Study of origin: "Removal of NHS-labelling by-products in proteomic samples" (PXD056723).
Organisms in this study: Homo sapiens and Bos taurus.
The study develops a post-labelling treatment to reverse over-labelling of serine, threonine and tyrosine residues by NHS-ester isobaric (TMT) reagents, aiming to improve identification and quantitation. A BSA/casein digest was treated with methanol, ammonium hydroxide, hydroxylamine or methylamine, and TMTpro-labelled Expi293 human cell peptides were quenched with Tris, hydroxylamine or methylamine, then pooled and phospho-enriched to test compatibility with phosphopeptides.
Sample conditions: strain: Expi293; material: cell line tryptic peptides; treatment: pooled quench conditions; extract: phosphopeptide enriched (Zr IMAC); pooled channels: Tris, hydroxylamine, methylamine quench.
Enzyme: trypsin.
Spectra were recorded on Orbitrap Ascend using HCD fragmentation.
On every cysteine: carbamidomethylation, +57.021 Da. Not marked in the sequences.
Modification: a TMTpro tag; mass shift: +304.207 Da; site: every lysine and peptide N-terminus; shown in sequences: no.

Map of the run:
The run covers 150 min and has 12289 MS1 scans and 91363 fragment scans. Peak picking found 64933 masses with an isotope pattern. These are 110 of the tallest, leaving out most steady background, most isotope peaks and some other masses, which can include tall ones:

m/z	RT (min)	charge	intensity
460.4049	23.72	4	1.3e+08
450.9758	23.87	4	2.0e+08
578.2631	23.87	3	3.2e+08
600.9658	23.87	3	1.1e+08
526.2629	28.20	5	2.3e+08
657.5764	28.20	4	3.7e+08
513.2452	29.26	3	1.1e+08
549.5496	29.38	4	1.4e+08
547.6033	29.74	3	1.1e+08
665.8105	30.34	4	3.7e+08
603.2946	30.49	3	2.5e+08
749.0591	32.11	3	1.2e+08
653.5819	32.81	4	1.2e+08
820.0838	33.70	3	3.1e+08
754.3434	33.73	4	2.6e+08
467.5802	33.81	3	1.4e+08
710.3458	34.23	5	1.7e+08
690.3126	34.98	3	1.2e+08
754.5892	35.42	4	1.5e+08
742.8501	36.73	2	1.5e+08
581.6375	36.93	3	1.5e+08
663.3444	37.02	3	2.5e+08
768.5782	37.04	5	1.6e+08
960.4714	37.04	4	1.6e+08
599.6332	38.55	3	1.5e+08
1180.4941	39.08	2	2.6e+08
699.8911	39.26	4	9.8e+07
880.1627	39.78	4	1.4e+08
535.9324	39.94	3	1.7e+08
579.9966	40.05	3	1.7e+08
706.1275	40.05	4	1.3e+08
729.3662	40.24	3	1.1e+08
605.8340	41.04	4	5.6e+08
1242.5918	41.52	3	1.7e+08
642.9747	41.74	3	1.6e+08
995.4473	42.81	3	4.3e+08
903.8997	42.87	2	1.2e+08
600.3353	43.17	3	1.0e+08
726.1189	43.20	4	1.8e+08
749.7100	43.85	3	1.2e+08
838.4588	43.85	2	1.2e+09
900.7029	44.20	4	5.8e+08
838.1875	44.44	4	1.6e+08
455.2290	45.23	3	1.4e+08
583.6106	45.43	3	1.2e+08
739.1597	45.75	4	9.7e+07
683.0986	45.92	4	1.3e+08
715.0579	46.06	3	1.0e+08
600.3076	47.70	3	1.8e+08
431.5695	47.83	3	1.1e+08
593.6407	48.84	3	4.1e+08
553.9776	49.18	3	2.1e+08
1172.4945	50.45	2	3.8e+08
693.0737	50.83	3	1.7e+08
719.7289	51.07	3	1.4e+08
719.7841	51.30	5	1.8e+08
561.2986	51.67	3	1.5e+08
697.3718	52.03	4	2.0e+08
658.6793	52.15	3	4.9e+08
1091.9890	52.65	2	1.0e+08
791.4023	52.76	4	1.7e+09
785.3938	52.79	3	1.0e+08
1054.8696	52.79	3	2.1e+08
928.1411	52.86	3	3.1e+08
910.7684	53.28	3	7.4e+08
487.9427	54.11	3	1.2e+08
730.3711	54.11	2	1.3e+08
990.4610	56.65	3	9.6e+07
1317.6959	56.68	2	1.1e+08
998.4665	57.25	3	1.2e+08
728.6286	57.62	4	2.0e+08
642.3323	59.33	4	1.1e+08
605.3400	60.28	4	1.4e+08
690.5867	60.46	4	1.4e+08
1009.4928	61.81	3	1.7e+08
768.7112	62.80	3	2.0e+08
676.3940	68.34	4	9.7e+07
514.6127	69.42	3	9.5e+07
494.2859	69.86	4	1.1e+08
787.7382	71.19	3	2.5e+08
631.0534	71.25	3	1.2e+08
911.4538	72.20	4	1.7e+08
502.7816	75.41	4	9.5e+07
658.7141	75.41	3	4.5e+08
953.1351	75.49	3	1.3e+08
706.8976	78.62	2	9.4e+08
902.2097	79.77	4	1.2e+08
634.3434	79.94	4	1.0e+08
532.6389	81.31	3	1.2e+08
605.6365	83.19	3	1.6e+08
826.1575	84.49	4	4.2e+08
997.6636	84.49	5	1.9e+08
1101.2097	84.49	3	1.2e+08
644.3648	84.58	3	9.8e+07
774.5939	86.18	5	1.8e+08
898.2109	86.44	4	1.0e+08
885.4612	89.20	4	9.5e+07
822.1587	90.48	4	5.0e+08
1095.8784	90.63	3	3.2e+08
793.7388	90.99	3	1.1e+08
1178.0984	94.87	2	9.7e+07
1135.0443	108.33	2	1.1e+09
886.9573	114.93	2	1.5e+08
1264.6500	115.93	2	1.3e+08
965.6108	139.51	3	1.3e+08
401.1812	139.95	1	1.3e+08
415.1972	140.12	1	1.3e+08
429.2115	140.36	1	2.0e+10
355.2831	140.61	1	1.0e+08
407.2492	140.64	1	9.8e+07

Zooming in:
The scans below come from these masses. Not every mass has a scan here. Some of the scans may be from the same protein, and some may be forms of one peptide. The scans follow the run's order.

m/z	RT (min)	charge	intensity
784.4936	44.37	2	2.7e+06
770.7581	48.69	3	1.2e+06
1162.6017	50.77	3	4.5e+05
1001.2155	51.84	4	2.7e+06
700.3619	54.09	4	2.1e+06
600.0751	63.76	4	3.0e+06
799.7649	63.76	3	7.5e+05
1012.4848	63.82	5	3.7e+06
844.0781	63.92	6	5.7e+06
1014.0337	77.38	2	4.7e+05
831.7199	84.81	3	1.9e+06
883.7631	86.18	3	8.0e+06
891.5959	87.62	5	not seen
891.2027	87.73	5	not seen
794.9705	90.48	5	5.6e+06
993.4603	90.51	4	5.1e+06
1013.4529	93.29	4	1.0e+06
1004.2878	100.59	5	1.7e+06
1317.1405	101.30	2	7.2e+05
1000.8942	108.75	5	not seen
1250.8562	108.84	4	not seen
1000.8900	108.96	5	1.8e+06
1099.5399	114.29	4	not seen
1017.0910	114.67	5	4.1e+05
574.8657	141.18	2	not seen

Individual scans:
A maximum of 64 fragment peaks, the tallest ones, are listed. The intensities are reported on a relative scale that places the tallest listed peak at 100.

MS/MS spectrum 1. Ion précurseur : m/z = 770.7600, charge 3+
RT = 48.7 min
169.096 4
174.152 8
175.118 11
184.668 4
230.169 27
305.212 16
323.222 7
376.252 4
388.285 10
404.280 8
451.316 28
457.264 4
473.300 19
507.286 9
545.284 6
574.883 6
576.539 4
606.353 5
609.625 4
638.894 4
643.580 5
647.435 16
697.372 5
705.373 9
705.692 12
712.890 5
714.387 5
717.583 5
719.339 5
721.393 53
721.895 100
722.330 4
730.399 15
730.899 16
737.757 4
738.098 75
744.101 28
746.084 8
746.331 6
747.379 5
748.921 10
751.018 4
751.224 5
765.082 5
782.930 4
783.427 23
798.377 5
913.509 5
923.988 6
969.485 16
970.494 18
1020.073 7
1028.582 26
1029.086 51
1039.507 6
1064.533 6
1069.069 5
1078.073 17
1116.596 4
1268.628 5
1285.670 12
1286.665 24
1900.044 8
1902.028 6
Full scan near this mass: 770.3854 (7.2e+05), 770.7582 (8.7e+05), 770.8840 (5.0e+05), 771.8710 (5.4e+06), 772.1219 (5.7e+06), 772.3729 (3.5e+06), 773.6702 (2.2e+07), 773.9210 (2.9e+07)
Proposed sequence: AMVDSQQKS[+79.9663]PVK
Posterior probability: 0.99
Next best: -
Protein: Dystonin (DST, Q03001)
Fragment ions:
451.316	y_1
647.435	y_3
376.252	b_1
507.286	b_2
606.353	b_3
721.393	b_4
1064.533	b_7
748.921	b_8²⁺
574.883	y_5-H3PO4²⁺
783.427	b_9-H3PO4²⁺
738.098	p-H3PO4³⁺
765.082	p-NH3³⁺
305.212	whole tag

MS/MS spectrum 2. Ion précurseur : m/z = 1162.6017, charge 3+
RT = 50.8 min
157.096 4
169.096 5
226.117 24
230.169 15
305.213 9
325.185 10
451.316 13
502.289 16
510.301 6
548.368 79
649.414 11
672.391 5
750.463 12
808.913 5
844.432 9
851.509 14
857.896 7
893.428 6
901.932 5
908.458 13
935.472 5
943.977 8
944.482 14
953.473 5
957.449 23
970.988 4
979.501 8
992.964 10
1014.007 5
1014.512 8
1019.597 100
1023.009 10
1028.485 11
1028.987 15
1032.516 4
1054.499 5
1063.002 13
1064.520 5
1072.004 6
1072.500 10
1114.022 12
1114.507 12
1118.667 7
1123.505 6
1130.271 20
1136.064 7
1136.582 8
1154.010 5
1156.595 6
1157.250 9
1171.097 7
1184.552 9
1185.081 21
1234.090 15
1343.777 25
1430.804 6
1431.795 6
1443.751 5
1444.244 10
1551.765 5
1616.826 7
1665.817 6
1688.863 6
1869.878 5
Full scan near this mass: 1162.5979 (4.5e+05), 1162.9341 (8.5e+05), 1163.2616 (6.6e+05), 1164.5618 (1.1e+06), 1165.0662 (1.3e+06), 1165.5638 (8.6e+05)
Proposed sequence: GAS[+79.9663]PNRSTSVSSQAAQAASPQVPATTTPK
Posterior probability: 0.95
Next best: -
Protein: Dystonin (DST, Q03001)
Fragment ions:
451.316	y_1
548.368	y_2
649.414	y_3
750.463	y_4
851.509	y_5
1019.597	y_7
510.301	y_7²⁺
1118.667	y_8
1343.777	y_10
672.391	y_10²⁺
1430.804	y_11
1443.751	y_26²⁺
1054.499	b_7
857.896	b_14²⁺
893.428	b_15²⁺
957.449	b_16²⁺
992.964	b_17²⁺
1028.485	b_18²⁺
1072.004	b_19²⁺
1184.552	b_21²⁺
1234.090	b_22²⁺
502.289	b_3-H3PO4
1616.826	b_14-H3PO4
808.913	b_14-H3PO4²⁺
844.432	b_15-H3PO4²⁺
908.458	b_16-H3PO4²⁺
943.977	b_17-H3PO4²⁺
979.501	b_18-H3PO4²⁺
1023.009	b_19-H3PO4²⁺
1063.002	b_19-H2O²⁺
1156.595	p-H2O³⁺
169.096	internal-PA
226.117	internal-PQ
325.185	internal-PQV
305.213	whole tag
944.482	b_17-H3PO4²⁺+i
1028.987	b_18²⁺+i
1072.500	b_19²⁺+i
1431.795	y_11+i
1444.244	y_26²⁺+i

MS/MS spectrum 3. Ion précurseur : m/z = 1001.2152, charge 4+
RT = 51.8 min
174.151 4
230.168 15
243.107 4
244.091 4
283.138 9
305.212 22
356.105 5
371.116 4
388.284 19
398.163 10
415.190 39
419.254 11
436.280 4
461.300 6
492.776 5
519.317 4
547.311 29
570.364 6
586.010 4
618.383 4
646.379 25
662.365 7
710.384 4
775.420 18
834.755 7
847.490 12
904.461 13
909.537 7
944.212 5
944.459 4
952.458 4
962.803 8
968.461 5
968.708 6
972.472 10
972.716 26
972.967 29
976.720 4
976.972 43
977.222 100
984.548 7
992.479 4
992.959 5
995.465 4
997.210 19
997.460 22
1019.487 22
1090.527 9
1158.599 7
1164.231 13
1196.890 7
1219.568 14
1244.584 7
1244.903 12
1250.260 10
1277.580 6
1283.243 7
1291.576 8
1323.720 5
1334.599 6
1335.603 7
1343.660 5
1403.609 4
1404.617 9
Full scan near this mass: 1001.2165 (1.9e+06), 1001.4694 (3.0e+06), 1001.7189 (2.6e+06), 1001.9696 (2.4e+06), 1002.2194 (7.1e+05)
Proposed sequence: NQVEEDAEDS[+79.9663]GEADDEEKPEIHKPGQN
Posterior probability: 0.99
Next best: -
Protein: WD repeat and HMG-box DNA-binding protein 1 (WDHD1, O75717)
Fragment ions:
415.190	y_4
847.490	y_5
984.548	y_6
492.776	y_6²⁺
1323.720	y_9
662.365	y_9²⁺
586.010	y_10³⁺
710.384	y_13³⁺
419.254	b_1
547.311	b_2
646.379	b_3
775.420	b_4
904.461	b_5
1019.487	b_6
1090.527	b_7
1219.568	b_8
1334.599	b_9
243.107	y_2-H2O
244.091	y_2-NH3
398.163	y_4-NH3
1403.609	b_10-H3PO4
519.317	a_2
618.383	a_3
976.720	p-H3PO4⁴⁺
283.138	internal-PGQ
909.537	internal-PEIHK
305.212	whole tag
1335.603	b_9+i

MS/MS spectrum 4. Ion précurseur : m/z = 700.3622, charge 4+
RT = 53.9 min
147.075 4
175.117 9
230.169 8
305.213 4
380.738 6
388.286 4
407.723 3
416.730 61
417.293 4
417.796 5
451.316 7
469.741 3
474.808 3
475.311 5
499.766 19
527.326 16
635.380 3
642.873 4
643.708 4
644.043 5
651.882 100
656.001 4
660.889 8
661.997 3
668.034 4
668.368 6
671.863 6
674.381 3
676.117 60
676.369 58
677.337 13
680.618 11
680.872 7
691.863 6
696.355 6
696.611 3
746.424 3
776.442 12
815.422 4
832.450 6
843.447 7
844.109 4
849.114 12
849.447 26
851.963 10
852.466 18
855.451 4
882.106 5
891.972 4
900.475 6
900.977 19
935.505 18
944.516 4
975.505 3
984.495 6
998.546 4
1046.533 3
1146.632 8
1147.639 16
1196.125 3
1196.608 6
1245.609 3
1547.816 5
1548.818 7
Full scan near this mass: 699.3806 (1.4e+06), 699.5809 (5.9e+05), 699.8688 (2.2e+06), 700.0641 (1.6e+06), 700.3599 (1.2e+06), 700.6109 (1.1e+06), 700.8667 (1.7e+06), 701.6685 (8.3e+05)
Proposed sequence: RQQDPS[+79.9663]PGSNLGGGDDLKLR
Posterior probability: 0.90
Next best: -
Protein: Isoform 2 of Core-binding factor subunit beta (CBFB, Q13951-2)
Fragment ions:
175.117	y_1
417.293	y_4²⁺
474.808	y_5²⁺
851.963	y_14²⁺
832.450	b_4
416.730	b_4²⁺
843.447	y_14-NH3²⁺
815.422	b_4-NH3
407.723	b_4-H2O²⁺
499.766	b_6-H3PO4²⁺
677.337	b_10-H3PO4²⁺
776.442	internal-DDLK
305.213	whole tag
852.466	y_14²⁺+i

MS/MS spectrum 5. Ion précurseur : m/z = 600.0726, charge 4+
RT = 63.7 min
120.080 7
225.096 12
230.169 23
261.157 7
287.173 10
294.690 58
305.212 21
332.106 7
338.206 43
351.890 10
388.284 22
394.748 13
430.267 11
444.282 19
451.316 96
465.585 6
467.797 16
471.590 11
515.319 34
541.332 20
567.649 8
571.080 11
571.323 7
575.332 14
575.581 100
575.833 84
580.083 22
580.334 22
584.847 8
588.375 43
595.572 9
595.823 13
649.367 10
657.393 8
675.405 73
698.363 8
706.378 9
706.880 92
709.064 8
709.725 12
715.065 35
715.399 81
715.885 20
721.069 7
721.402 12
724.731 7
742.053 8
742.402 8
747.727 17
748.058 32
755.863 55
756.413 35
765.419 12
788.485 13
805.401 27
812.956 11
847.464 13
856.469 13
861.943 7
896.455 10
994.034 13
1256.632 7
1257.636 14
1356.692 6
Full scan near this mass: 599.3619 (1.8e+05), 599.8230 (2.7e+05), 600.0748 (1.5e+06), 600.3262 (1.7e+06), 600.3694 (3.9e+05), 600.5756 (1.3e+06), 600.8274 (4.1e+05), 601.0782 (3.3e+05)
Proposed sequence: QKS[+79.9663]FSEDVISHK
Posterior probability: 0.98
Next best: -
Protein: Dystonin (DST, Q03001)
Fragment ions:
451.316	y_1
588.375	y_2
294.690	y_2²⁺
675.405	y_3
338.206	y_3²⁺
788.485	y_4
394.748	y_4²⁺
444.282	y_5²⁺
755.863	b_7²⁺
805.401	b_8²⁺
861.943	b_9²⁺
657.393	y_3-H2O
467.797	b_3-H3PO4²⁺
541.332	b_4-H3PO4²⁺
584.847	b_5-H3PO4²⁺
649.367	b_6-H3PO4²⁺
706.880	b_7-H3PO4²⁺
756.413	b_8-H3PO4²⁺
812.956	b_9-H3PO4²⁺
856.469	b_10-H3PO4²⁺
896.455	b_10-H2O²⁺
575.581	p-H3PO4⁴⁺
595.572	p-H2O⁴⁺
595.823	p-NH3⁴⁺
225.096	internal-SH
332.106	internal-SED
120.080	Imm-F
305.212	whole tag
575.833	p-H3PO4⁴⁺+i

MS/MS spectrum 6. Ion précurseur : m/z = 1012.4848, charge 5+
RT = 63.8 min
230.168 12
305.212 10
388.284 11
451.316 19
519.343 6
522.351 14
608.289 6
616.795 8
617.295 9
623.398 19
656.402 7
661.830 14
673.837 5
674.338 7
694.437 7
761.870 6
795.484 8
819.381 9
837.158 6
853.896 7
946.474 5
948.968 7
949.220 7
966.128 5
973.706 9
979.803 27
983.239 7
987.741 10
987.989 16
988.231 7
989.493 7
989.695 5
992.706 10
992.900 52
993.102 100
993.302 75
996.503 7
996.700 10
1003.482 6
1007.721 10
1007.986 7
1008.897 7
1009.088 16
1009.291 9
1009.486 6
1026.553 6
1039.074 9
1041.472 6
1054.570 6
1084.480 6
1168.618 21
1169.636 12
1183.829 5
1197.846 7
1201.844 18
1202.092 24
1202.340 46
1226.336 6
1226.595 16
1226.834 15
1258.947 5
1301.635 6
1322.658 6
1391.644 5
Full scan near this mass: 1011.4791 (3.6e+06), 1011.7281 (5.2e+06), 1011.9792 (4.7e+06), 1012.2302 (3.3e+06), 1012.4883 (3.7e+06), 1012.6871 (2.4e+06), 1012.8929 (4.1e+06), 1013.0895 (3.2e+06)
Proposed sequence: FRNQVEEDAEDS[+79.9663]GEADDEEKPEIHKPGQNSFSK
Posterior probability: 0.90
Next best: -
Protein: WD repeat and HMG-box DNA-binding protein 1 (WDHD1, O75717)
Fragment ions:
451.316	y_1
1168.618	y_8
1039.074	y_13²⁺
837.158	y_14³⁺
1322.658	b_8
661.830	b_8²⁺
761.870	b_10²⁺
819.381	b_11²⁺
1391.644	b_28³⁺
853.896	b_12-H3PO4²⁺
992.900	p-H3PO4⁵⁺
1008.897	p-H2O⁵⁺
1009.088	p-NH3⁵⁺
305.212	whole tag
993.102	p-H3PO4⁵⁺+i
993.302	p-H3PO4⁵⁺+2i
1009.291	p-NH3⁵⁺+i
1009.486	p-NH3⁵⁺+2i

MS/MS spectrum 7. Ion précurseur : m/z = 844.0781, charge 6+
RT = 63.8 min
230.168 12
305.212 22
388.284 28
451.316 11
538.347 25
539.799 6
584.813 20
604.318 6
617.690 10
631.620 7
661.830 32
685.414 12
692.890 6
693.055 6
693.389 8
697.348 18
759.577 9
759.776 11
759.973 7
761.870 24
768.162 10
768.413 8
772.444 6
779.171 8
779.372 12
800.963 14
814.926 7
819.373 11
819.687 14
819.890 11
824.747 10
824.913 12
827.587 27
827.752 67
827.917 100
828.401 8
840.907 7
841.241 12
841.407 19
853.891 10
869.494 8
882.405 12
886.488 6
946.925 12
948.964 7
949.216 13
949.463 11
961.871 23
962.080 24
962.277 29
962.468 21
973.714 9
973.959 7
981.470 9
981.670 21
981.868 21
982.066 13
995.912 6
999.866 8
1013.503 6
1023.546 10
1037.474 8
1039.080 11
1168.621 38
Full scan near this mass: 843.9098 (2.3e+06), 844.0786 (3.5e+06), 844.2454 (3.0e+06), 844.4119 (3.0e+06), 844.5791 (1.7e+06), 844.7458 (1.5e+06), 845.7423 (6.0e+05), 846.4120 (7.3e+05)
Proposed sequence: FRNQVEEDAEDS[+79.9663]GEADDEEKPEIHKPGQNSFSK at M+1
Posterior probability: 0.99
Next best: -
Protein: WD repeat and HMG-box DNA-binding protein 1 (WDHD1, O75717)
Fragment ions:
451.316	y_1
538.347	y_2
685.414	y_3
772.444	y_4
886.488	y_5
1168.621	y_8
584.813	y_8²⁺
800.963	y_9²⁺
869.494	y_10²⁺
617.690	y_11³⁺
1039.080	y_13²⁺
693.055	y_13³⁺
999.866	y_18³⁺
1023.546	y_19³⁺
539.799	b_6²⁺
604.318	b_7²⁺
661.830	b_8²⁺
697.348	b_9²⁺
761.870	b_10²⁺
995.912	b_14²⁺
853.891	b_12-H3PO4²⁺
882.405	b_13-H3PO4²⁺
946.925	b_14-H3PO4²⁺
827.587	p-H3PO4⁶⁺
840.907	p-H2O⁶⁺
305.212	whole tag
693.389	y_13³⁺+i
827.752	p-H3PO4⁶⁺+i
827.917	p-H3PO4⁶⁺+2i

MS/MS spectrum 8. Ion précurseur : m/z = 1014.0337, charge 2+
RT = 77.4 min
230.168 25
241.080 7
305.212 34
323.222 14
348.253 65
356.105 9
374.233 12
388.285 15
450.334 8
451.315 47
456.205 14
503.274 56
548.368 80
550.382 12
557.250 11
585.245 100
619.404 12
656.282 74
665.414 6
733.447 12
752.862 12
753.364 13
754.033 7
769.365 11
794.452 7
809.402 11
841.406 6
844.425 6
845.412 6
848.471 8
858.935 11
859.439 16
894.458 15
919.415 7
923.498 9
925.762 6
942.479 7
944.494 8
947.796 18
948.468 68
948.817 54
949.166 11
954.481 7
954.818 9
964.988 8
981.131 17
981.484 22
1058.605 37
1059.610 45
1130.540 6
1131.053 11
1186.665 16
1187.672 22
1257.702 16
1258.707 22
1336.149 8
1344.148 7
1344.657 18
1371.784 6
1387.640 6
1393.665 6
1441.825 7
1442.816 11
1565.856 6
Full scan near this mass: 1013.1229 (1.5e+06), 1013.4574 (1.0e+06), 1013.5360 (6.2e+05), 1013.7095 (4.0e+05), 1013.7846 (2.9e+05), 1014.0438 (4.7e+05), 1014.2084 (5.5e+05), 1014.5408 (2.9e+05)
Proposed sequence: not identified

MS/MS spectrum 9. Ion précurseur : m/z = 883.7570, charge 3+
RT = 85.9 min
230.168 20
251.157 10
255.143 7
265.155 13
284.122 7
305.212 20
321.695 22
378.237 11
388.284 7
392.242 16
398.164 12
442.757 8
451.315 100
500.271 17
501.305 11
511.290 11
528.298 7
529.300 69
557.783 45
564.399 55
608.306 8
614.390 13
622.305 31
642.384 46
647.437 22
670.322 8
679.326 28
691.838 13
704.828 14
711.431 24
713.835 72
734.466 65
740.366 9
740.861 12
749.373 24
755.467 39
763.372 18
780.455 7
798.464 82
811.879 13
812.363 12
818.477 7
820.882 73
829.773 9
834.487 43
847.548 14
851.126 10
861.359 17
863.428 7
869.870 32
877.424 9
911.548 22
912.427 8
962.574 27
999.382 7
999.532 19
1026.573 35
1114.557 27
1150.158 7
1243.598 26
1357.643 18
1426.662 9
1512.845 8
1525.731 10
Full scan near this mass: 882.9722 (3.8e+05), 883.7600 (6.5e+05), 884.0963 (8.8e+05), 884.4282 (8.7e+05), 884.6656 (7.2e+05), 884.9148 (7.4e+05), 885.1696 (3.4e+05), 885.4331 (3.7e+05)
Proposed sequence: SHILEDDENS[+79.9663]VDISM[+15.9949]LK
Posterior probability: 0.99
Next best: -
Protein: WD repeat and HMG-box DNA-binding protein 1 (WDHD1, O75717)
Fragment ions:
451.315	y_1
564.399	y_2
711.431	y_3
798.464	y_4
911.548	y_5
1026.573	y_6
392.242	b_1
529.300	b_2
265.155	b_2²⁺
642.384	b_3
321.695	b_3²⁺
755.467	b_4
378.237	b_4²⁺
442.757	b_5²⁺
999.532	b_6
500.271	b_6²⁺
1114.557	b_7
557.783	b_7²⁺
1243.598	b_8
622.305	b_8²⁺
1357.643	b_9
679.326	b_9²⁺
812.363	b_11²⁺
869.870	b_12²⁺
647.437	y_3-CH4SO
734.466	y_4-CH4SO
780.455	y_4-H2O
847.548	y_5-CH4SO
962.574	y_6-CH4SO
511.290	b_2-H2O
670.322	b_9-H2O²⁺
1426.662	b_10-H3PO4
713.835	b_10-H3PO4²⁺
1525.731	b_11-H3PO4
763.372	b_11-H3PO4²⁺
820.882	b_12-H3PO4²⁺
861.359	b_12-NH3²⁺
877.424	b_13-H3PO4²⁺
501.305	a_2
614.390	a_3
305.212	whole tag

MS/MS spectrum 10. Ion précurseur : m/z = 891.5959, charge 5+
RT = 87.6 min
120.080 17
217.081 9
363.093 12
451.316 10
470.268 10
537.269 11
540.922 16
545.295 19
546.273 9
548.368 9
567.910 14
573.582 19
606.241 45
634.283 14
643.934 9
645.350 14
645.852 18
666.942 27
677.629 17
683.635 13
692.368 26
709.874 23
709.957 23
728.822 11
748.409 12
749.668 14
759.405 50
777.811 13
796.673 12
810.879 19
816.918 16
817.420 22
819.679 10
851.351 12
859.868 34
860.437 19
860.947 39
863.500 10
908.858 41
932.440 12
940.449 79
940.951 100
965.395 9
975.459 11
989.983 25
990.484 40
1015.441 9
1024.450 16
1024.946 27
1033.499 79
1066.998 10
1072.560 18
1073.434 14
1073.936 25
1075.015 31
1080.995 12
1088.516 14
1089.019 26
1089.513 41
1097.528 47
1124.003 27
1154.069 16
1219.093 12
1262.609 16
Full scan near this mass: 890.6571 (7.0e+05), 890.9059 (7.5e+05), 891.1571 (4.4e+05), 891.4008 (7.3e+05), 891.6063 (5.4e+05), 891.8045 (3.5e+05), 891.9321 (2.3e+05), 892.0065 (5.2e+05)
Proposed sequence: AS[+79.9663]SRRGS[+79.9663]DASDFDISEIQSVCSDVETVPQTHRPTPR at M+2
Posterior probability: 0.20
Next best: ASS[+79.9663]RRGS[+79.9663]DASDFDISEIQSVCSDVETVPQTHRPTPR at M+2 (confidence 0.20); AS[+79.9663]S[+79.9663]RRGSDASDFDISEIQSVCSDVETVPQTHRPTPR at M+2 (confidence 0.15); ASSRRGS[+79.9663]DAS[+79.9663]DFDISEIQSVCSDVETVPQTHRPTPR at M+2 (confidence 0.10)
Protein: Dystonin (DST, Q03001), if the peptide is right
Fragment ions under the best match:
470.268	y_4
545.295	y_9²⁺
645.350	y_11²⁺
709.874	y_12²⁺
759.405	y_13²⁺
816.918	y_14²⁺
860.437	y_15²⁺
940.449	y_16²⁺
989.983	y_17²⁺
1033.499	y_18²⁺
1097.528	y_19²⁺
1154.069	y_20²⁺
777.811	b_11²⁺
851.351	b_12²⁺
908.858	b_13²⁺
606.241	b_13³⁺
965.395	b_14²⁺
643.934	b_14³⁺
1073.434	b_16²⁺
1072.560	y_9-NH3
1088.516	y_19-H2O²⁺
1089.019	y_19-NH3²⁺
728.822	b_11-H3PO4²⁺
859.868	b_13-H3PO4²⁺
1024.450	b_16-H3PO4²⁺
1080.995	b_17-H3PO4²⁺
217.081	internal-SE
363.093	internal-CSD
120.080	Imm-F
645.852	y_11²⁺+i
817.420	y_14²⁺+i
860.947	y_15²⁺+i
940.951	y_16²⁺+i
990.484	y_17²⁺+i
1024.946	b_16-H3PO4²⁺+i
1073.936	b_16²⁺+i
1089.513	y_19-NH3²⁺+i

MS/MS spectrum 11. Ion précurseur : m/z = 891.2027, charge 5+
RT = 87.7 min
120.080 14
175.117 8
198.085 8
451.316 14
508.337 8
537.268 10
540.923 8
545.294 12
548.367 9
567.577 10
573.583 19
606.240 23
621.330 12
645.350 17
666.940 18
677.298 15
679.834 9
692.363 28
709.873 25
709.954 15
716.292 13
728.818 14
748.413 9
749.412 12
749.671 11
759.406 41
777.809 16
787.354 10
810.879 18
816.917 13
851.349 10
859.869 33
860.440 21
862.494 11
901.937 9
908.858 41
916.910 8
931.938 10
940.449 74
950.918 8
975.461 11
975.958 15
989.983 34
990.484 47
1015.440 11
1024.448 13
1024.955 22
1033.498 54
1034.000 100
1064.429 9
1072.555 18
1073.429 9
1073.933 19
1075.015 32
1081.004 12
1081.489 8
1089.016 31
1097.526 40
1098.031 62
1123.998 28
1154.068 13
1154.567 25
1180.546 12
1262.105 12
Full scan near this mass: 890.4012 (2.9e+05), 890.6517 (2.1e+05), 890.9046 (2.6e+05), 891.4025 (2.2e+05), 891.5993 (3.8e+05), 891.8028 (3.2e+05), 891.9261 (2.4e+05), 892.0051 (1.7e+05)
Proposed sequence: AS[+79.9663]SRRGS[+79.9663]DASDFDISEIQSVCSDVETVPQTHRPTPR
Posterior probability: 0.25
Next best: ASS[+79.9663]RRGS[+79.9663]DASDFDISEIQSVCSDVETVPQTHRPTPR (confidence 0.20); AS[+79.9663]S[+79.9663]RRGSDASDFDISEIQSVCSDVETVPQTHRPTPR (confidence 0.15); ASSRRGS[+79.9663]DAS[+79.9663]DFDISEIQSVCSDVETVPQTHRPTPR (confidence 0.10)
Protein: Dystonin (DST, Q03001), if the peptide is right
Fragment ions under the best match:
175.117	y_1
545.294	y_9²⁺
645.350	y_11²⁺
709.873	y_12²⁺
759.406	y_13²⁺
816.917	y_14²⁺
860.440	y_15²⁺
940.449	y_16²⁺
989.983	y_17²⁺
1033.498	y_18²⁺
1097.526	y_19²⁺
1154.068	y_20²⁺
1262.105	y_22²⁺
777.809	b_11²⁺
851.349	b_12²⁺
908.858	b_13²⁺
606.240	b_13³⁺
1073.429	b_16²⁺
1072.555	y_9-NH3
931.938	y_16-NH3²⁺
1089.016	y_19-NH3²⁺
728.818	b_11-H3PO4²⁺
859.869	b_13-H3PO4²⁺
1024.448	b_16-H3PO4²⁺
1064.429	b_16-H2O²⁺
120.080	Imm-F
990.484	y_17²⁺+i
1024.955	b_16-H3PO4²⁺+i
1034.000	y_18²⁺+i
1073.933	b_16²⁺+i
1098.031	y_19²⁺+i
1154.567	y_20²⁺+i

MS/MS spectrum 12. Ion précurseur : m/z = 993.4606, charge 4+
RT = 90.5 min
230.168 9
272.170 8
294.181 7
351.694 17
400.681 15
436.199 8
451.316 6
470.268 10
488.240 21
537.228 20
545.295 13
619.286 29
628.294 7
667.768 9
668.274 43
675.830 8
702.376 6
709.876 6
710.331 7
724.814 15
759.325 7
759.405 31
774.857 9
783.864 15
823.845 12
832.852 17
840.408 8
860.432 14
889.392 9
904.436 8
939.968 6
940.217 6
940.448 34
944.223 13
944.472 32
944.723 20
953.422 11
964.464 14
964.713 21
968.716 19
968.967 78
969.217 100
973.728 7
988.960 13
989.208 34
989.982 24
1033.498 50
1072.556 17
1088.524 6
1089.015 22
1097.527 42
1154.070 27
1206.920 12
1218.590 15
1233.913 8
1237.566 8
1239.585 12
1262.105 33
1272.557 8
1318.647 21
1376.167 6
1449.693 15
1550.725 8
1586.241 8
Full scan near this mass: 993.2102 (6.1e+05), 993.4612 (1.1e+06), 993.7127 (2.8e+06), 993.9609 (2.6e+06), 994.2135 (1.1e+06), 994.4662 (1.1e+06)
Proposed sequence: RGS[+79.9663]DASDFDISEIQSVCSDVETVPQTHRPTPR
Posterior probability: 0.99
Next best: -
Protein: Dystonin (DST, Q03001)
Fragment ions:
272.170	y_2
470.268	y_4
545.295	y_9²⁺
709.876	y_12²⁺
759.405	y_13²⁺
860.432	y_15²⁺
940.448	y_16²⁺
989.982	y_17²⁺
1033.498	y_18²⁺
1097.527	y_19²⁺
1154.070	y_20²⁺
1218.590	y_21²⁺
1262.105	y_22²⁺
1318.647	y_23²⁺
1376.167	y_24²⁺
1449.693	y_25²⁺
1550.725	y_27²⁺
1586.241	y_28²⁺
400.681	b_4²⁺
436.199	b_5²⁺
537.228	b_7²⁺
668.274	b_9²⁺
724.814	b_10²⁺
832.852	b_12²⁺
889.392	b_13²⁺
953.422	b_14²⁺
1072.556	y_9-NH3
1088.524	y_19-H2O²⁺
1089.015	y_19-NH3²⁺
294.181	b_3-H3PO4²⁺
702.376	b_4-H3PO4
351.694	b_4-H3PO4²⁺
488.240	b_7-H3PO4²⁺
1237.566	b_9-H3PO4
619.286	b_9-H3PO4²⁺
675.830	b_10-H3PO4²⁺
759.325	b_11-H2O²⁺
783.864	b_12-H3PO4²⁺
823.845	b_12-H2O²⁺
840.408	b_13-H3PO4²⁺
904.436	b_14-H3PO4²⁺
968.967	p-H3PO4⁴⁺
988.960	p-H2O⁴⁺
989.208	p-NH3⁴⁺
969.217	p-H3PO4⁴⁺+i

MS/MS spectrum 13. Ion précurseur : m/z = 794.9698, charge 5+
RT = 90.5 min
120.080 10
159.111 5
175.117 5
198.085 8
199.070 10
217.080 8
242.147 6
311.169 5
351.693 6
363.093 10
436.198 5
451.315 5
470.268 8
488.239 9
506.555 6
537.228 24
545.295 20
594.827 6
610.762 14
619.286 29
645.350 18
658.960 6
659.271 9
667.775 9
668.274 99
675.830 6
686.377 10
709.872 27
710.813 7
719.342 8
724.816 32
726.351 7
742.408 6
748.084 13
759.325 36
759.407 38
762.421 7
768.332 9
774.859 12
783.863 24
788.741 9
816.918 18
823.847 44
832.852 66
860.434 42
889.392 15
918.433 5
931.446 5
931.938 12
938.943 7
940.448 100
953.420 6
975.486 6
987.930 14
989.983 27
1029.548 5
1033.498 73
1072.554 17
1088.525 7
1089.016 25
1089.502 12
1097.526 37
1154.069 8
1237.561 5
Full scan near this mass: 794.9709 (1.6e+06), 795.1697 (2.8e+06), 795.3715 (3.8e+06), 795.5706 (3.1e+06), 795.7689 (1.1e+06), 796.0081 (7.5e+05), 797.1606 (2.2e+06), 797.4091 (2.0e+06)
The same neutral mass as scan 12, at another charge and at about the same time. Recurring here: scan 12's y_12²⁺, y_13²⁺, y_15²⁺, y_16²⁺, y_17²⁺, y_18²⁺, y_19²⁺ and y_20²⁺.
Proposed sequence: RGS[+79.9663]DASDFDISEIQSVCSDVETVPQTHRPTPR
Posterior probability: 0.98
Next best: -
Protein: Dystonin (DST, Q03001)
Fragment ions:
175.117	y_1
470.268	y_4
545.295	y_9²⁺
594.827	y_10²⁺
645.350	y_11²⁺
709.872	y_12²⁺
759.407	y_13²⁺
816.918	y_14²⁺
860.434	y_15²⁺
940.448	y_16²⁺
989.983	y_17²⁺
1033.498	y_18²⁺
1097.526	y_19²⁺
1154.069	y_20²⁺
436.198	b_5²⁺
537.228	b_7²⁺
610.762	b_8²⁺
668.274	b_9²⁺
724.816	b_10²⁺
768.332	b_11²⁺
832.852	b_12²⁺
889.392	b_13²⁺
953.420	b_14²⁺
1072.554	y_9-NH3
931.446	y_16-H2O²⁺
931.938	y_16-NH3²⁺
1088.525	y_19-H2O²⁺
1089.016	y_19-NH3²⁺
351.693	b_4-H3PO4²⁺
488.239	b_7-H3PO4²⁺
1237.561	b_9-H3PO4
619.286	b_9-H3PO4²⁺
659.271	b_9-H2O²⁺
675.830	b_10-H3PO4²⁺
719.342	b_11-H3PO4²⁺
759.325	b_11-H2O²⁺
783.863	b_12-H3PO4²⁺
823.847	b_12-H2O²⁺
987.930	b_15-H2O²⁺
199.070	internal-SE-H2O
217.080	internal-SE
242.147	internal-IQ
363.093	internal-CSD
120.080	Imm-F

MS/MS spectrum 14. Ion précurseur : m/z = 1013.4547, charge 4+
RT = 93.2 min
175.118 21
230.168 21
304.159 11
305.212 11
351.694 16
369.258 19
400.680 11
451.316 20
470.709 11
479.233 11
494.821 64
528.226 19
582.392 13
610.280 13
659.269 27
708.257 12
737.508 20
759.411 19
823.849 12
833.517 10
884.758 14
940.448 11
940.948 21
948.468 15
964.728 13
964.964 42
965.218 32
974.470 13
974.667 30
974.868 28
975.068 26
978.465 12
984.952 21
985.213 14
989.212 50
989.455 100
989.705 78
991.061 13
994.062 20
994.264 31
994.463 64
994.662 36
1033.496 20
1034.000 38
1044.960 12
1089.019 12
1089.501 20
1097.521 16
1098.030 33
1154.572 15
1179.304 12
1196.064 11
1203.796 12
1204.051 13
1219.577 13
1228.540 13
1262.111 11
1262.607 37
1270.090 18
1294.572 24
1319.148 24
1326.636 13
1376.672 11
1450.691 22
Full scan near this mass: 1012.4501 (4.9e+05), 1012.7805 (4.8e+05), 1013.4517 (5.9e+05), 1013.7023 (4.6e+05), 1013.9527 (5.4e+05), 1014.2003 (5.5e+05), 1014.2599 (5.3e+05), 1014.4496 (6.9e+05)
Against scan 12, this peptide measures about 79.98 Da heavier. The peaks in common include scan 12's b_4²⁺, y_13²⁺, y_16²⁺, y_18²⁺, y_19²⁺ and y_22²⁺. Shifted by that mass, divided by the ion's charge: that scan's b_9²⁺ to 708.257.
Proposed sequence: RGS[+79.9663]DAS[+79.9663]DFDISEIQSVCSDVETVPQTHRPTPR
Posterior probability: 0.90
Next best: -
Protein: Dystonin (DST, Q03001)
Fragment ions:
175.118	y_1
759.411	y_13²⁺
940.448	y_16²⁺
1033.496	y_18²⁺
1097.521	y_19²⁺
1262.111	y_22²⁺
400.680	b_4²⁺
708.257	b_9²⁺
1089.019	y_19-NH3²⁺
351.694	b_4-H3PO4²⁺
470.709	b_6-H3PO4²⁺
528.226	b_7-H3PO4²⁺
659.269	b_9-H3PO4²⁺
823.849	b_12-H3PO4²⁺
305.212	whole tag
940.948	y_16²⁺+i
1034.000	y_18²⁺+i
1098.030	y_19²⁺+i

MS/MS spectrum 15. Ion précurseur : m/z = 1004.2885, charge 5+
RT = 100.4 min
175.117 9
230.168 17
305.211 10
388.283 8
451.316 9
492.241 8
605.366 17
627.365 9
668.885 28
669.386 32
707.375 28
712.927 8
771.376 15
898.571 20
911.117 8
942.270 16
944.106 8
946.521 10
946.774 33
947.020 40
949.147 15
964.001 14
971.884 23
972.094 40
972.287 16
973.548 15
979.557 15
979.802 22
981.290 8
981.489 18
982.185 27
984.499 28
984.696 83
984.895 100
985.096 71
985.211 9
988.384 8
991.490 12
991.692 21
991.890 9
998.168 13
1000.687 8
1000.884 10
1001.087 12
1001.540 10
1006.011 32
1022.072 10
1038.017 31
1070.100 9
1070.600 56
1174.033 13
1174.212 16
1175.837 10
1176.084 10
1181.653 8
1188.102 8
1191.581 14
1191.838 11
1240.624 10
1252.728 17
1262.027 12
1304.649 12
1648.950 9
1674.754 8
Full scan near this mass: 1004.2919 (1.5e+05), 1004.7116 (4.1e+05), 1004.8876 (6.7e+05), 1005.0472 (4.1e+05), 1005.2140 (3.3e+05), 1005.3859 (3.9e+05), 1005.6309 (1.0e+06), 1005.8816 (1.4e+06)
Proposed sequence: TGSSLLKEEEEDGQEGSIHNLPLVTSQRPFY[+79.9663]DGPM[+15.9949]PTPR at M+1
Posterior probability: 0.30
Next best: TGSSLLKEEEEDGQEGS[+79.9663]IHNLPLVTSQRPFYDGPM[+15.9949]PTPR at M+1 (confidence 0.10); TGS[+79.9663]SLLKEEEEDGQEGSIHNLPLVTSQRPFYDGPM[+15.9949]PTPR at M+1 (confidence 0.05); TGSS[+79.9663]LLKEEEEDGQEGSIHNLPLVTSQRPFYDGPM[+15.9949]PTPR at M+1 (confidence 0.05)
Protein: WD repeat and HMG-box DNA-binding protein 1 (WDHD1, O75717), if the peptide is right
Fragment ions under the best match:
175.117	y_1
771.376	y_7
712.927	b_8²⁺
964.001	b_12²⁺
707.375	y_7-CH4SO
1240.624	b_18-H2O²⁺
984.499	p-H3PO4⁵⁺
1000.687	p-NH3⁵⁺
305.211	whole tag
984.696	p-H3PO4⁵⁺+i
984.895	p-H3PO4⁵⁺+2i
985.096	p-H3PO4⁵⁺+3i
1000.884	p-NH3⁵⁺+i
1001.087	p-NH3⁵⁺+2i

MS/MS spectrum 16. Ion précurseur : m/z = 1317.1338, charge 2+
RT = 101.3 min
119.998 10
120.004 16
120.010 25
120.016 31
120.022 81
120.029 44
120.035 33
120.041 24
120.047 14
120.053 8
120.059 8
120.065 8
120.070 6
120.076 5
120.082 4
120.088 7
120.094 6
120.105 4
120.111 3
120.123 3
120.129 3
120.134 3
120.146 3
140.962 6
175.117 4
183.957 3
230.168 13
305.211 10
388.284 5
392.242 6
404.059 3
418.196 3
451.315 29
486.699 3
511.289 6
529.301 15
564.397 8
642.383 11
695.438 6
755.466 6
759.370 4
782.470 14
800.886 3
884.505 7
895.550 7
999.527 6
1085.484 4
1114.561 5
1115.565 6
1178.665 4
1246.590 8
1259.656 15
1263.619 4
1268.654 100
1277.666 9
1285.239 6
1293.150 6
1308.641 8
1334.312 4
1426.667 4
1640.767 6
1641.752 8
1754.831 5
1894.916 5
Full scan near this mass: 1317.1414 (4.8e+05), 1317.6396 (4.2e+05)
Relative to scan 9, this peptide measures about 16.00 Da lighter. Shared peaks include scan 9's b_1, b_2, b_3, b_4, b_6, b_7, y_1 and y_2. Moved by the same mass: that scan's y_3 to 695.438, y_4 to 782.470, y_5 to 895.550.
Proposed sequence: SHILEDDENS[+79.9663]VDISMLK
Posterior probability: 0.98
Next best: -
Protein: WD repeat and HMG-box DNA-binding protein 1 (WDHD1, O75717)
Fragment ions:
451.315	y_1
564.397	y_2
695.438	y_3
782.470	y_4
895.550	y_5
392.242	b_1
529.301	b_2
642.383	b_3
755.466	b_4
884.505	b_5
999.527	b_6
1114.561	b_7
1178.665	y_8-H3PO4
511.289	b_2-H2O
1426.667	b_10-H3PO4
1640.767	b_12-H3PO4
1308.641	p-NH3²⁺
305.211	whole tag
1115.565	b_7+i

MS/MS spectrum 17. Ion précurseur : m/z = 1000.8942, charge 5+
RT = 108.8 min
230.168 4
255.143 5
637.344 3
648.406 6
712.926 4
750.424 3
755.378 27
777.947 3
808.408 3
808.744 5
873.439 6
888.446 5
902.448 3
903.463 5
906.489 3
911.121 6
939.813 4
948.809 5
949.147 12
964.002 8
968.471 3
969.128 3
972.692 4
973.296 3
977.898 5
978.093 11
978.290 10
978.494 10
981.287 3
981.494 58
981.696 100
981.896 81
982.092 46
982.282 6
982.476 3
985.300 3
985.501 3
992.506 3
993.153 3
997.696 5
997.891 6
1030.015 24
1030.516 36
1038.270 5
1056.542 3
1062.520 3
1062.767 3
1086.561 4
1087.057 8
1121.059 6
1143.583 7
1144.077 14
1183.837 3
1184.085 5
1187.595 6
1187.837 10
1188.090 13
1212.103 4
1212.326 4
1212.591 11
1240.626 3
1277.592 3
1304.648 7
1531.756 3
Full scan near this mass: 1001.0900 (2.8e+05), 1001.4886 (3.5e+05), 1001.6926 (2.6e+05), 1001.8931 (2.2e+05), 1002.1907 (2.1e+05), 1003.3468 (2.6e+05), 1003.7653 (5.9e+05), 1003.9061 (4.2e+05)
Proposed sequence: TGSSLLKEEEEDGQEGS[+79.9663]IHNLPLVTSQRPFYDGPMPTPR
Posterior probability: 0.90
Next best: -
Protein: WD repeat and HMG-box DNA-binding protein 1 (WDHD1, O75717)
Fragment ions:
755.378	y_7
1277.592	y_11
981.494	y_17²⁺
1030.015	y_18²⁺
1086.561	y_19²⁺
1143.583	y_20²⁺
1212.103	y_21²⁺
808.408	y_21³⁺
637.344	b_4
750.424	b_5
648.406	b_7²⁺
712.926	b_8²⁺
906.489	b_11²⁺
964.002	b_12²⁺
992.506	b_13²⁺
1056.542	b_14²⁺
1121.059	b_15²⁺
255.143	y_2-NH3
1184.085	b_17-H3PO4²⁺
1240.626	b_18-H3PO4²⁺
981.287	p-H3PO4⁵⁺
808.744	y_21³⁺+i
1030.516	y_18²⁺+i
1087.057	y_19²⁺+i
1144.077	y_20²⁺+i

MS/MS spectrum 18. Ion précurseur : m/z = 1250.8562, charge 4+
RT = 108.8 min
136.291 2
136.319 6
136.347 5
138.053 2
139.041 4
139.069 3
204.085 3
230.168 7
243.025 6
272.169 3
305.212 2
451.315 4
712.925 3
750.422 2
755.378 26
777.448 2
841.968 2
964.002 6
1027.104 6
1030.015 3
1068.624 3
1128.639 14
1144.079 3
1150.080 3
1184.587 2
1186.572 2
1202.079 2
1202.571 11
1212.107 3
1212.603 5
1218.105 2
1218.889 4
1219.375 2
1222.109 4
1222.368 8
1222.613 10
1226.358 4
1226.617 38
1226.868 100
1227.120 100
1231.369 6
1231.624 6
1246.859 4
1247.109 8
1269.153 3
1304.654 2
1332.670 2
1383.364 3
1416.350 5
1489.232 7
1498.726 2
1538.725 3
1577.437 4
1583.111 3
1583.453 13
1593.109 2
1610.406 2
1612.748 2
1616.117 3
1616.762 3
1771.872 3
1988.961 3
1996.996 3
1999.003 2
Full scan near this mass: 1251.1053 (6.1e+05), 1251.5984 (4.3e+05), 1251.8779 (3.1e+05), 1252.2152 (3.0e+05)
Same neutral mass as scan 17, at another charge and at about the same time. Recurring here: scan 17's b_5, b_8²⁺, b_12²⁺, y_7, y_18²⁺ and y_21²⁺.
Proposed sequence: TGSSLLKEEEEDGQEGS[+79.9663]IHNLPLVTSQRPFYDGPMPTPR
Posterior probability: 0.50
Next best: TGSSLLKEEEEDGQEGSIHNLPLVTSQRPFY[+79.9663]DGPMPTPR (confidence 0.05)
Protein: WD repeat and HMG-box DNA-binding protein 1 (WDHD1, O75717), if the peptide is right
Fragment ions under the best match:
272.169	y_2
755.378	y_7
1030.015	y_18²⁺
1212.107	y_21²⁺
750.422	b_5
712.925	b_8²⁺
777.448	b_9²⁺
841.968	b_10²⁺
964.002	b_12²⁺
1226.358	p-H3PO4⁴⁺
305.212	whole tag
1212.603	y_21²⁺+i

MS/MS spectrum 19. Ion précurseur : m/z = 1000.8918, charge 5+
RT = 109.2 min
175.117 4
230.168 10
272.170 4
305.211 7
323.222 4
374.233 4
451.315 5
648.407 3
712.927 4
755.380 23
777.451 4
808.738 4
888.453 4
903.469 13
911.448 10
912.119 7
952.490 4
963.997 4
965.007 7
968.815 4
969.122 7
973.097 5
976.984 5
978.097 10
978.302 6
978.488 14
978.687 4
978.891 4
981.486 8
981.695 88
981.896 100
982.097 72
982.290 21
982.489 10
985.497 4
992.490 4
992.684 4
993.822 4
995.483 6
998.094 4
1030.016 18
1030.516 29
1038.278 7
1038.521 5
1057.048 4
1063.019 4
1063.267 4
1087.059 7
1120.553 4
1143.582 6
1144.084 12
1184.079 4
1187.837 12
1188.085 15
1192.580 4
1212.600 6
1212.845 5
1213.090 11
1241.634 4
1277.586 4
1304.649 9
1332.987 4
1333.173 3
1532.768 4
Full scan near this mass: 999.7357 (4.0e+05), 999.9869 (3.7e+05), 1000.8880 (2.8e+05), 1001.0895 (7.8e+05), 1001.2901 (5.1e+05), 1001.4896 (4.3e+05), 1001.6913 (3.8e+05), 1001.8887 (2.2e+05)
Same precursor as scan 17 and at about the same time. The peaks in common include that scan's b_7²⁺, b_8²⁺, b_12²⁺, y_7, y_11, y_17²⁺, y_18²⁺ and y_20²⁺.
Proposed sequence: TGSSLLKEEEEDGQEGS[+79.9663]IHNLPLVTSQRPFYDGPMPTPR
Posterior probability: 0.85
Next best: -
Protein: WD repeat and HMG-box DNA-binding protein 1 (WDHD1, O75717)
Fragment ions:
175.117	y_1
272.170	y_2
755.380	y_7
1277.586	y_11
981.486	y_17²⁺
1030.016	y_18²⁺
1143.582	y_20²⁺
648.407	b_7²⁺
712.927	b_8²⁺
777.451	b_9²⁺
963.997	b_12²⁺
1184.079	b_17-H3PO4²⁺
305.211	whole tag
1030.516	y_18²⁺+i
1144.084	y_20²⁺+i

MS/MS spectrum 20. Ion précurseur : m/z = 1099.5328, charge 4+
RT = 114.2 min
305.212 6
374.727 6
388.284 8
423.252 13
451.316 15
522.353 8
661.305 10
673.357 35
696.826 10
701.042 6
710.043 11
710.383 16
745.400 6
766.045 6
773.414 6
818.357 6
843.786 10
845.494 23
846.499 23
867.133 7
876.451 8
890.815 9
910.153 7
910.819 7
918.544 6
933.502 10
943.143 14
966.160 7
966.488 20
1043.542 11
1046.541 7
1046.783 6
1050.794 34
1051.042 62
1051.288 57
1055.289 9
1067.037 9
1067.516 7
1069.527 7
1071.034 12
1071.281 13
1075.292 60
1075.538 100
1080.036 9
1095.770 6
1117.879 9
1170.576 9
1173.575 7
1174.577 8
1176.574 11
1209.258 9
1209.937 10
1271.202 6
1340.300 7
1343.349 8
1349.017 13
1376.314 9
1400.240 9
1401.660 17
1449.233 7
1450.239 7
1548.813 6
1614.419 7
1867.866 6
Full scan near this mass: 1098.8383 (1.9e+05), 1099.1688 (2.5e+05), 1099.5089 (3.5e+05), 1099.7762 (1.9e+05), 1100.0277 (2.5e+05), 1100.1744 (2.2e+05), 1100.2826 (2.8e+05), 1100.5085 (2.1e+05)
Proposed sequence: unidentified

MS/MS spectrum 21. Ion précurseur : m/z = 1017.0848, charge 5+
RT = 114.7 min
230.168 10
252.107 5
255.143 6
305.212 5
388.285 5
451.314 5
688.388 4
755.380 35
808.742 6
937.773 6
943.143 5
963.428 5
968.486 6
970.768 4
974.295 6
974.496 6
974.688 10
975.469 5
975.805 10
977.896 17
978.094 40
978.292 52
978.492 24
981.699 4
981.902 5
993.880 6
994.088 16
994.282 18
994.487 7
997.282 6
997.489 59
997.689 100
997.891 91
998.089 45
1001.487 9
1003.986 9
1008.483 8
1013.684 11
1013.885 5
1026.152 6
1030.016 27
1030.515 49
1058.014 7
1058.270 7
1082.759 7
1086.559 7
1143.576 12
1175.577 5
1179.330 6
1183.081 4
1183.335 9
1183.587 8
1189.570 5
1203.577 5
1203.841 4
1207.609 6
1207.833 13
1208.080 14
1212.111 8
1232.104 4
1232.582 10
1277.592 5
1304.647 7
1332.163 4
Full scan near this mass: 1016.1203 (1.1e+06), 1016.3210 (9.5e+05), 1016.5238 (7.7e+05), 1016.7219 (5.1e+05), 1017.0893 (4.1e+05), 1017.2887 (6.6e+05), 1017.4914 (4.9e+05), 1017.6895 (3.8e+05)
Proposed sequence: TGSS[+79.9663]LLKEEEEDGQEGS[+79.9663]IHNLPLVTSQRPFYDGPMPTPR at M+1
Posterior probability: 0.15
Next best: TGS[+79.9663]SLLKEEEEDGQEGS[+79.9663]IHNLPLVTSQRPFYDGPMPTPR at M+1 (confidence 0.15); TGS[+79.9663]S[+79.9663]LLKEEEEDGQEGSIHNLPLVTSQRPFYDGPMPTPR at M+1 (confidence 0.10); T[+79.9663]GS[+79.9663]SLLKEEEEDGQEGSIHNLPLVTSQRPFYDGPMPTPR at M+1 (confidence 0.05)
Protein: WD repeat and HMG-box DNA-binding protein 1 (WDHD1, O75717), if the peptide is right
Fragment ions under the best match:
755.380	y_7
1277.592	y_11
1030.016	y_18²⁺
1086.559	y_19²⁺
1143.576	y_20²⁺
1212.111	y_21²⁺
688.388	b_7²⁺
1003.986	b_12²⁺
1189.570	b_16²⁺
255.143	y_2-NH3
1203.577	y_21-NH3²⁺
997.282	p-H3PO4⁵⁺
305.212	whole tag
997.489	p-H3PO4⁵⁺+i
997.689	p-H3PO4⁵⁺+2i
997.891	p-H3PO4⁵⁺+3i
1030.515	y_18²⁺+i

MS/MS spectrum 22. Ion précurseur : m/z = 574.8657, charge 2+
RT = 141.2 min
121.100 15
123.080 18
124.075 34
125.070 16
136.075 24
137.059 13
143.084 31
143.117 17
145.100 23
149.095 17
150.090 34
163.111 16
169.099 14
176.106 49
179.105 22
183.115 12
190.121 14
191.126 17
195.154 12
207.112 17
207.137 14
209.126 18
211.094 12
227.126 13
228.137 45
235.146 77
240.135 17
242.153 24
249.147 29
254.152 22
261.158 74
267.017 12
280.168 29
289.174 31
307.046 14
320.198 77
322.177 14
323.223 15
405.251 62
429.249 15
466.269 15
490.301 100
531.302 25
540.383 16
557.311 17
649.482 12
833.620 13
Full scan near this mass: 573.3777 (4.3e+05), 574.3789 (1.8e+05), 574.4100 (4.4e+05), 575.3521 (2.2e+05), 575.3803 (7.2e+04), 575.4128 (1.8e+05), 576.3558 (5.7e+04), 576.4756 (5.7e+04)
Proposed sequence: LQITLTR
Posterior probability: 0.60
Next best: -
Protein: Dystonin (DST, Q03001), if the peptide is right
Fragment ions:
490.301	y_4

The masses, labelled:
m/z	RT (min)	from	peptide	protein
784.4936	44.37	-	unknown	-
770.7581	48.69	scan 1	AMVDSQQKS[+79.9663]PVK	DST
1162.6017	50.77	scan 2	GAS[+79.9663]PNRSTSVSSQAAQAASPQVPATTTPK	DST
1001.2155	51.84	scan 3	NQVEEDAEDS[+79.9663]GEADDEEKPEIHKPGQN	WDHD1
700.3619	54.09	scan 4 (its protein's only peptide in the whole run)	RQQDPS[+79.9663]PGSNLGGGDDLKLR	CBFB (rests on one peptide)
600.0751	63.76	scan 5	QKS[+79.9663]FSEDVISHK	DST
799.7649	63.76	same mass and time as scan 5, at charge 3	QKS[+79.9663]FSEDVISHK	DST
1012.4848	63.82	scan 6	FRNQVEEDAEDS[+79.9663]GEADDEEKPEIHKPGQNSFSK	WDHD1
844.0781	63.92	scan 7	FRNQVEEDAEDS[+79.9663]GEADDEEKPEIHKPGQNSFSK at M+1	WDHD1
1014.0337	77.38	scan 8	unknown	-
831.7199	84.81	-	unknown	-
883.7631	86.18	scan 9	SHILEDDENS[+79.9663]VDISM[+15.9949]LK	WDHD1
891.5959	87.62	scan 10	AS[+79.9663]SRRGS[+79.9663]DASDFDISEIQSVCSDVETVPQTHRPTPR at M+2 (only a guess)	DST, if the peptide is right
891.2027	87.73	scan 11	AS[+79.9663]SRRGS[+79.9663]DASDFDISEIQSVCSDVETVPQTHRPTPR (only a guess)	DST, if the peptide is right
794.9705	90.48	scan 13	RGS[+79.9663]DASDFDISEIQSVCSDVETVPQTHRPTPR	DST
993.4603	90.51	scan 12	RGS[+79.9663]DASDFDISEIQSVCSDVETVPQTHRPTPR	DST
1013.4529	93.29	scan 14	RGS[+79.9663]DAS[+79.9663]DFDISEIQSVCSDVETVPQTHRPTPR	DST
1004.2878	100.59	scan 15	TGSSLLKEEEEDGQEGSIHNLPLVTSQRPFY[+79.9663]DGPM[+15.9949]PTPR at M+1 (only a guess)	WDHD1, if the peptide is right
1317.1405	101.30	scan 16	SHILEDDENS[+79.9663]VDISMLK	WDHD1
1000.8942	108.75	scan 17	TGSSLLKEEEEDGQEGS[+79.9663]IHNLPLVTSQRPFYDGPMPTPR	WDHD1
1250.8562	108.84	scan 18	TGSSLLKEEEEDGQEGS[+79.9663]IHNLPLVTSQRPFYDGPMPTPR (uncertain)	WDHD1, if the peptide is right
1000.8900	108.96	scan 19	TGSSLLKEEEEDGQEGS[+79.9663]IHNLPLVTSQRPFYDGPMPTPR	WDHD1
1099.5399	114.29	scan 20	unknown	-
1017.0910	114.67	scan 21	TGSS[+79.9663]LLKEEEEDGQEGS[+79.9663]IHNLPLVTSQRPFYDGPMPTPR at M+1 (only a guess)	WDHD1, if the peptide is right
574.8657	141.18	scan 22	LQITLTR (uncertain)	DST, if the peptide is right

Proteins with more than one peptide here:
- Scans 1, 2, 5, 12, 13 and 14: 4 peptides of Dystonin (DST, Q03001). These scans cover residues 1374-1385, 3966-3977, 7414-7442 and 7508-7539 of its 7570 residues. Scans 10, 11 and 22 may belong here too.
- Scans 3, 6, 7, 9, 16, 17 and 19: 4 peptides of WD repeat and HMG-box DNA-binding protein 1 (WDHD1, O75717). These scans cover residues 374-429 and 857-889 of its 1129 residues. Scans 15, 18 and 21 may belong here too.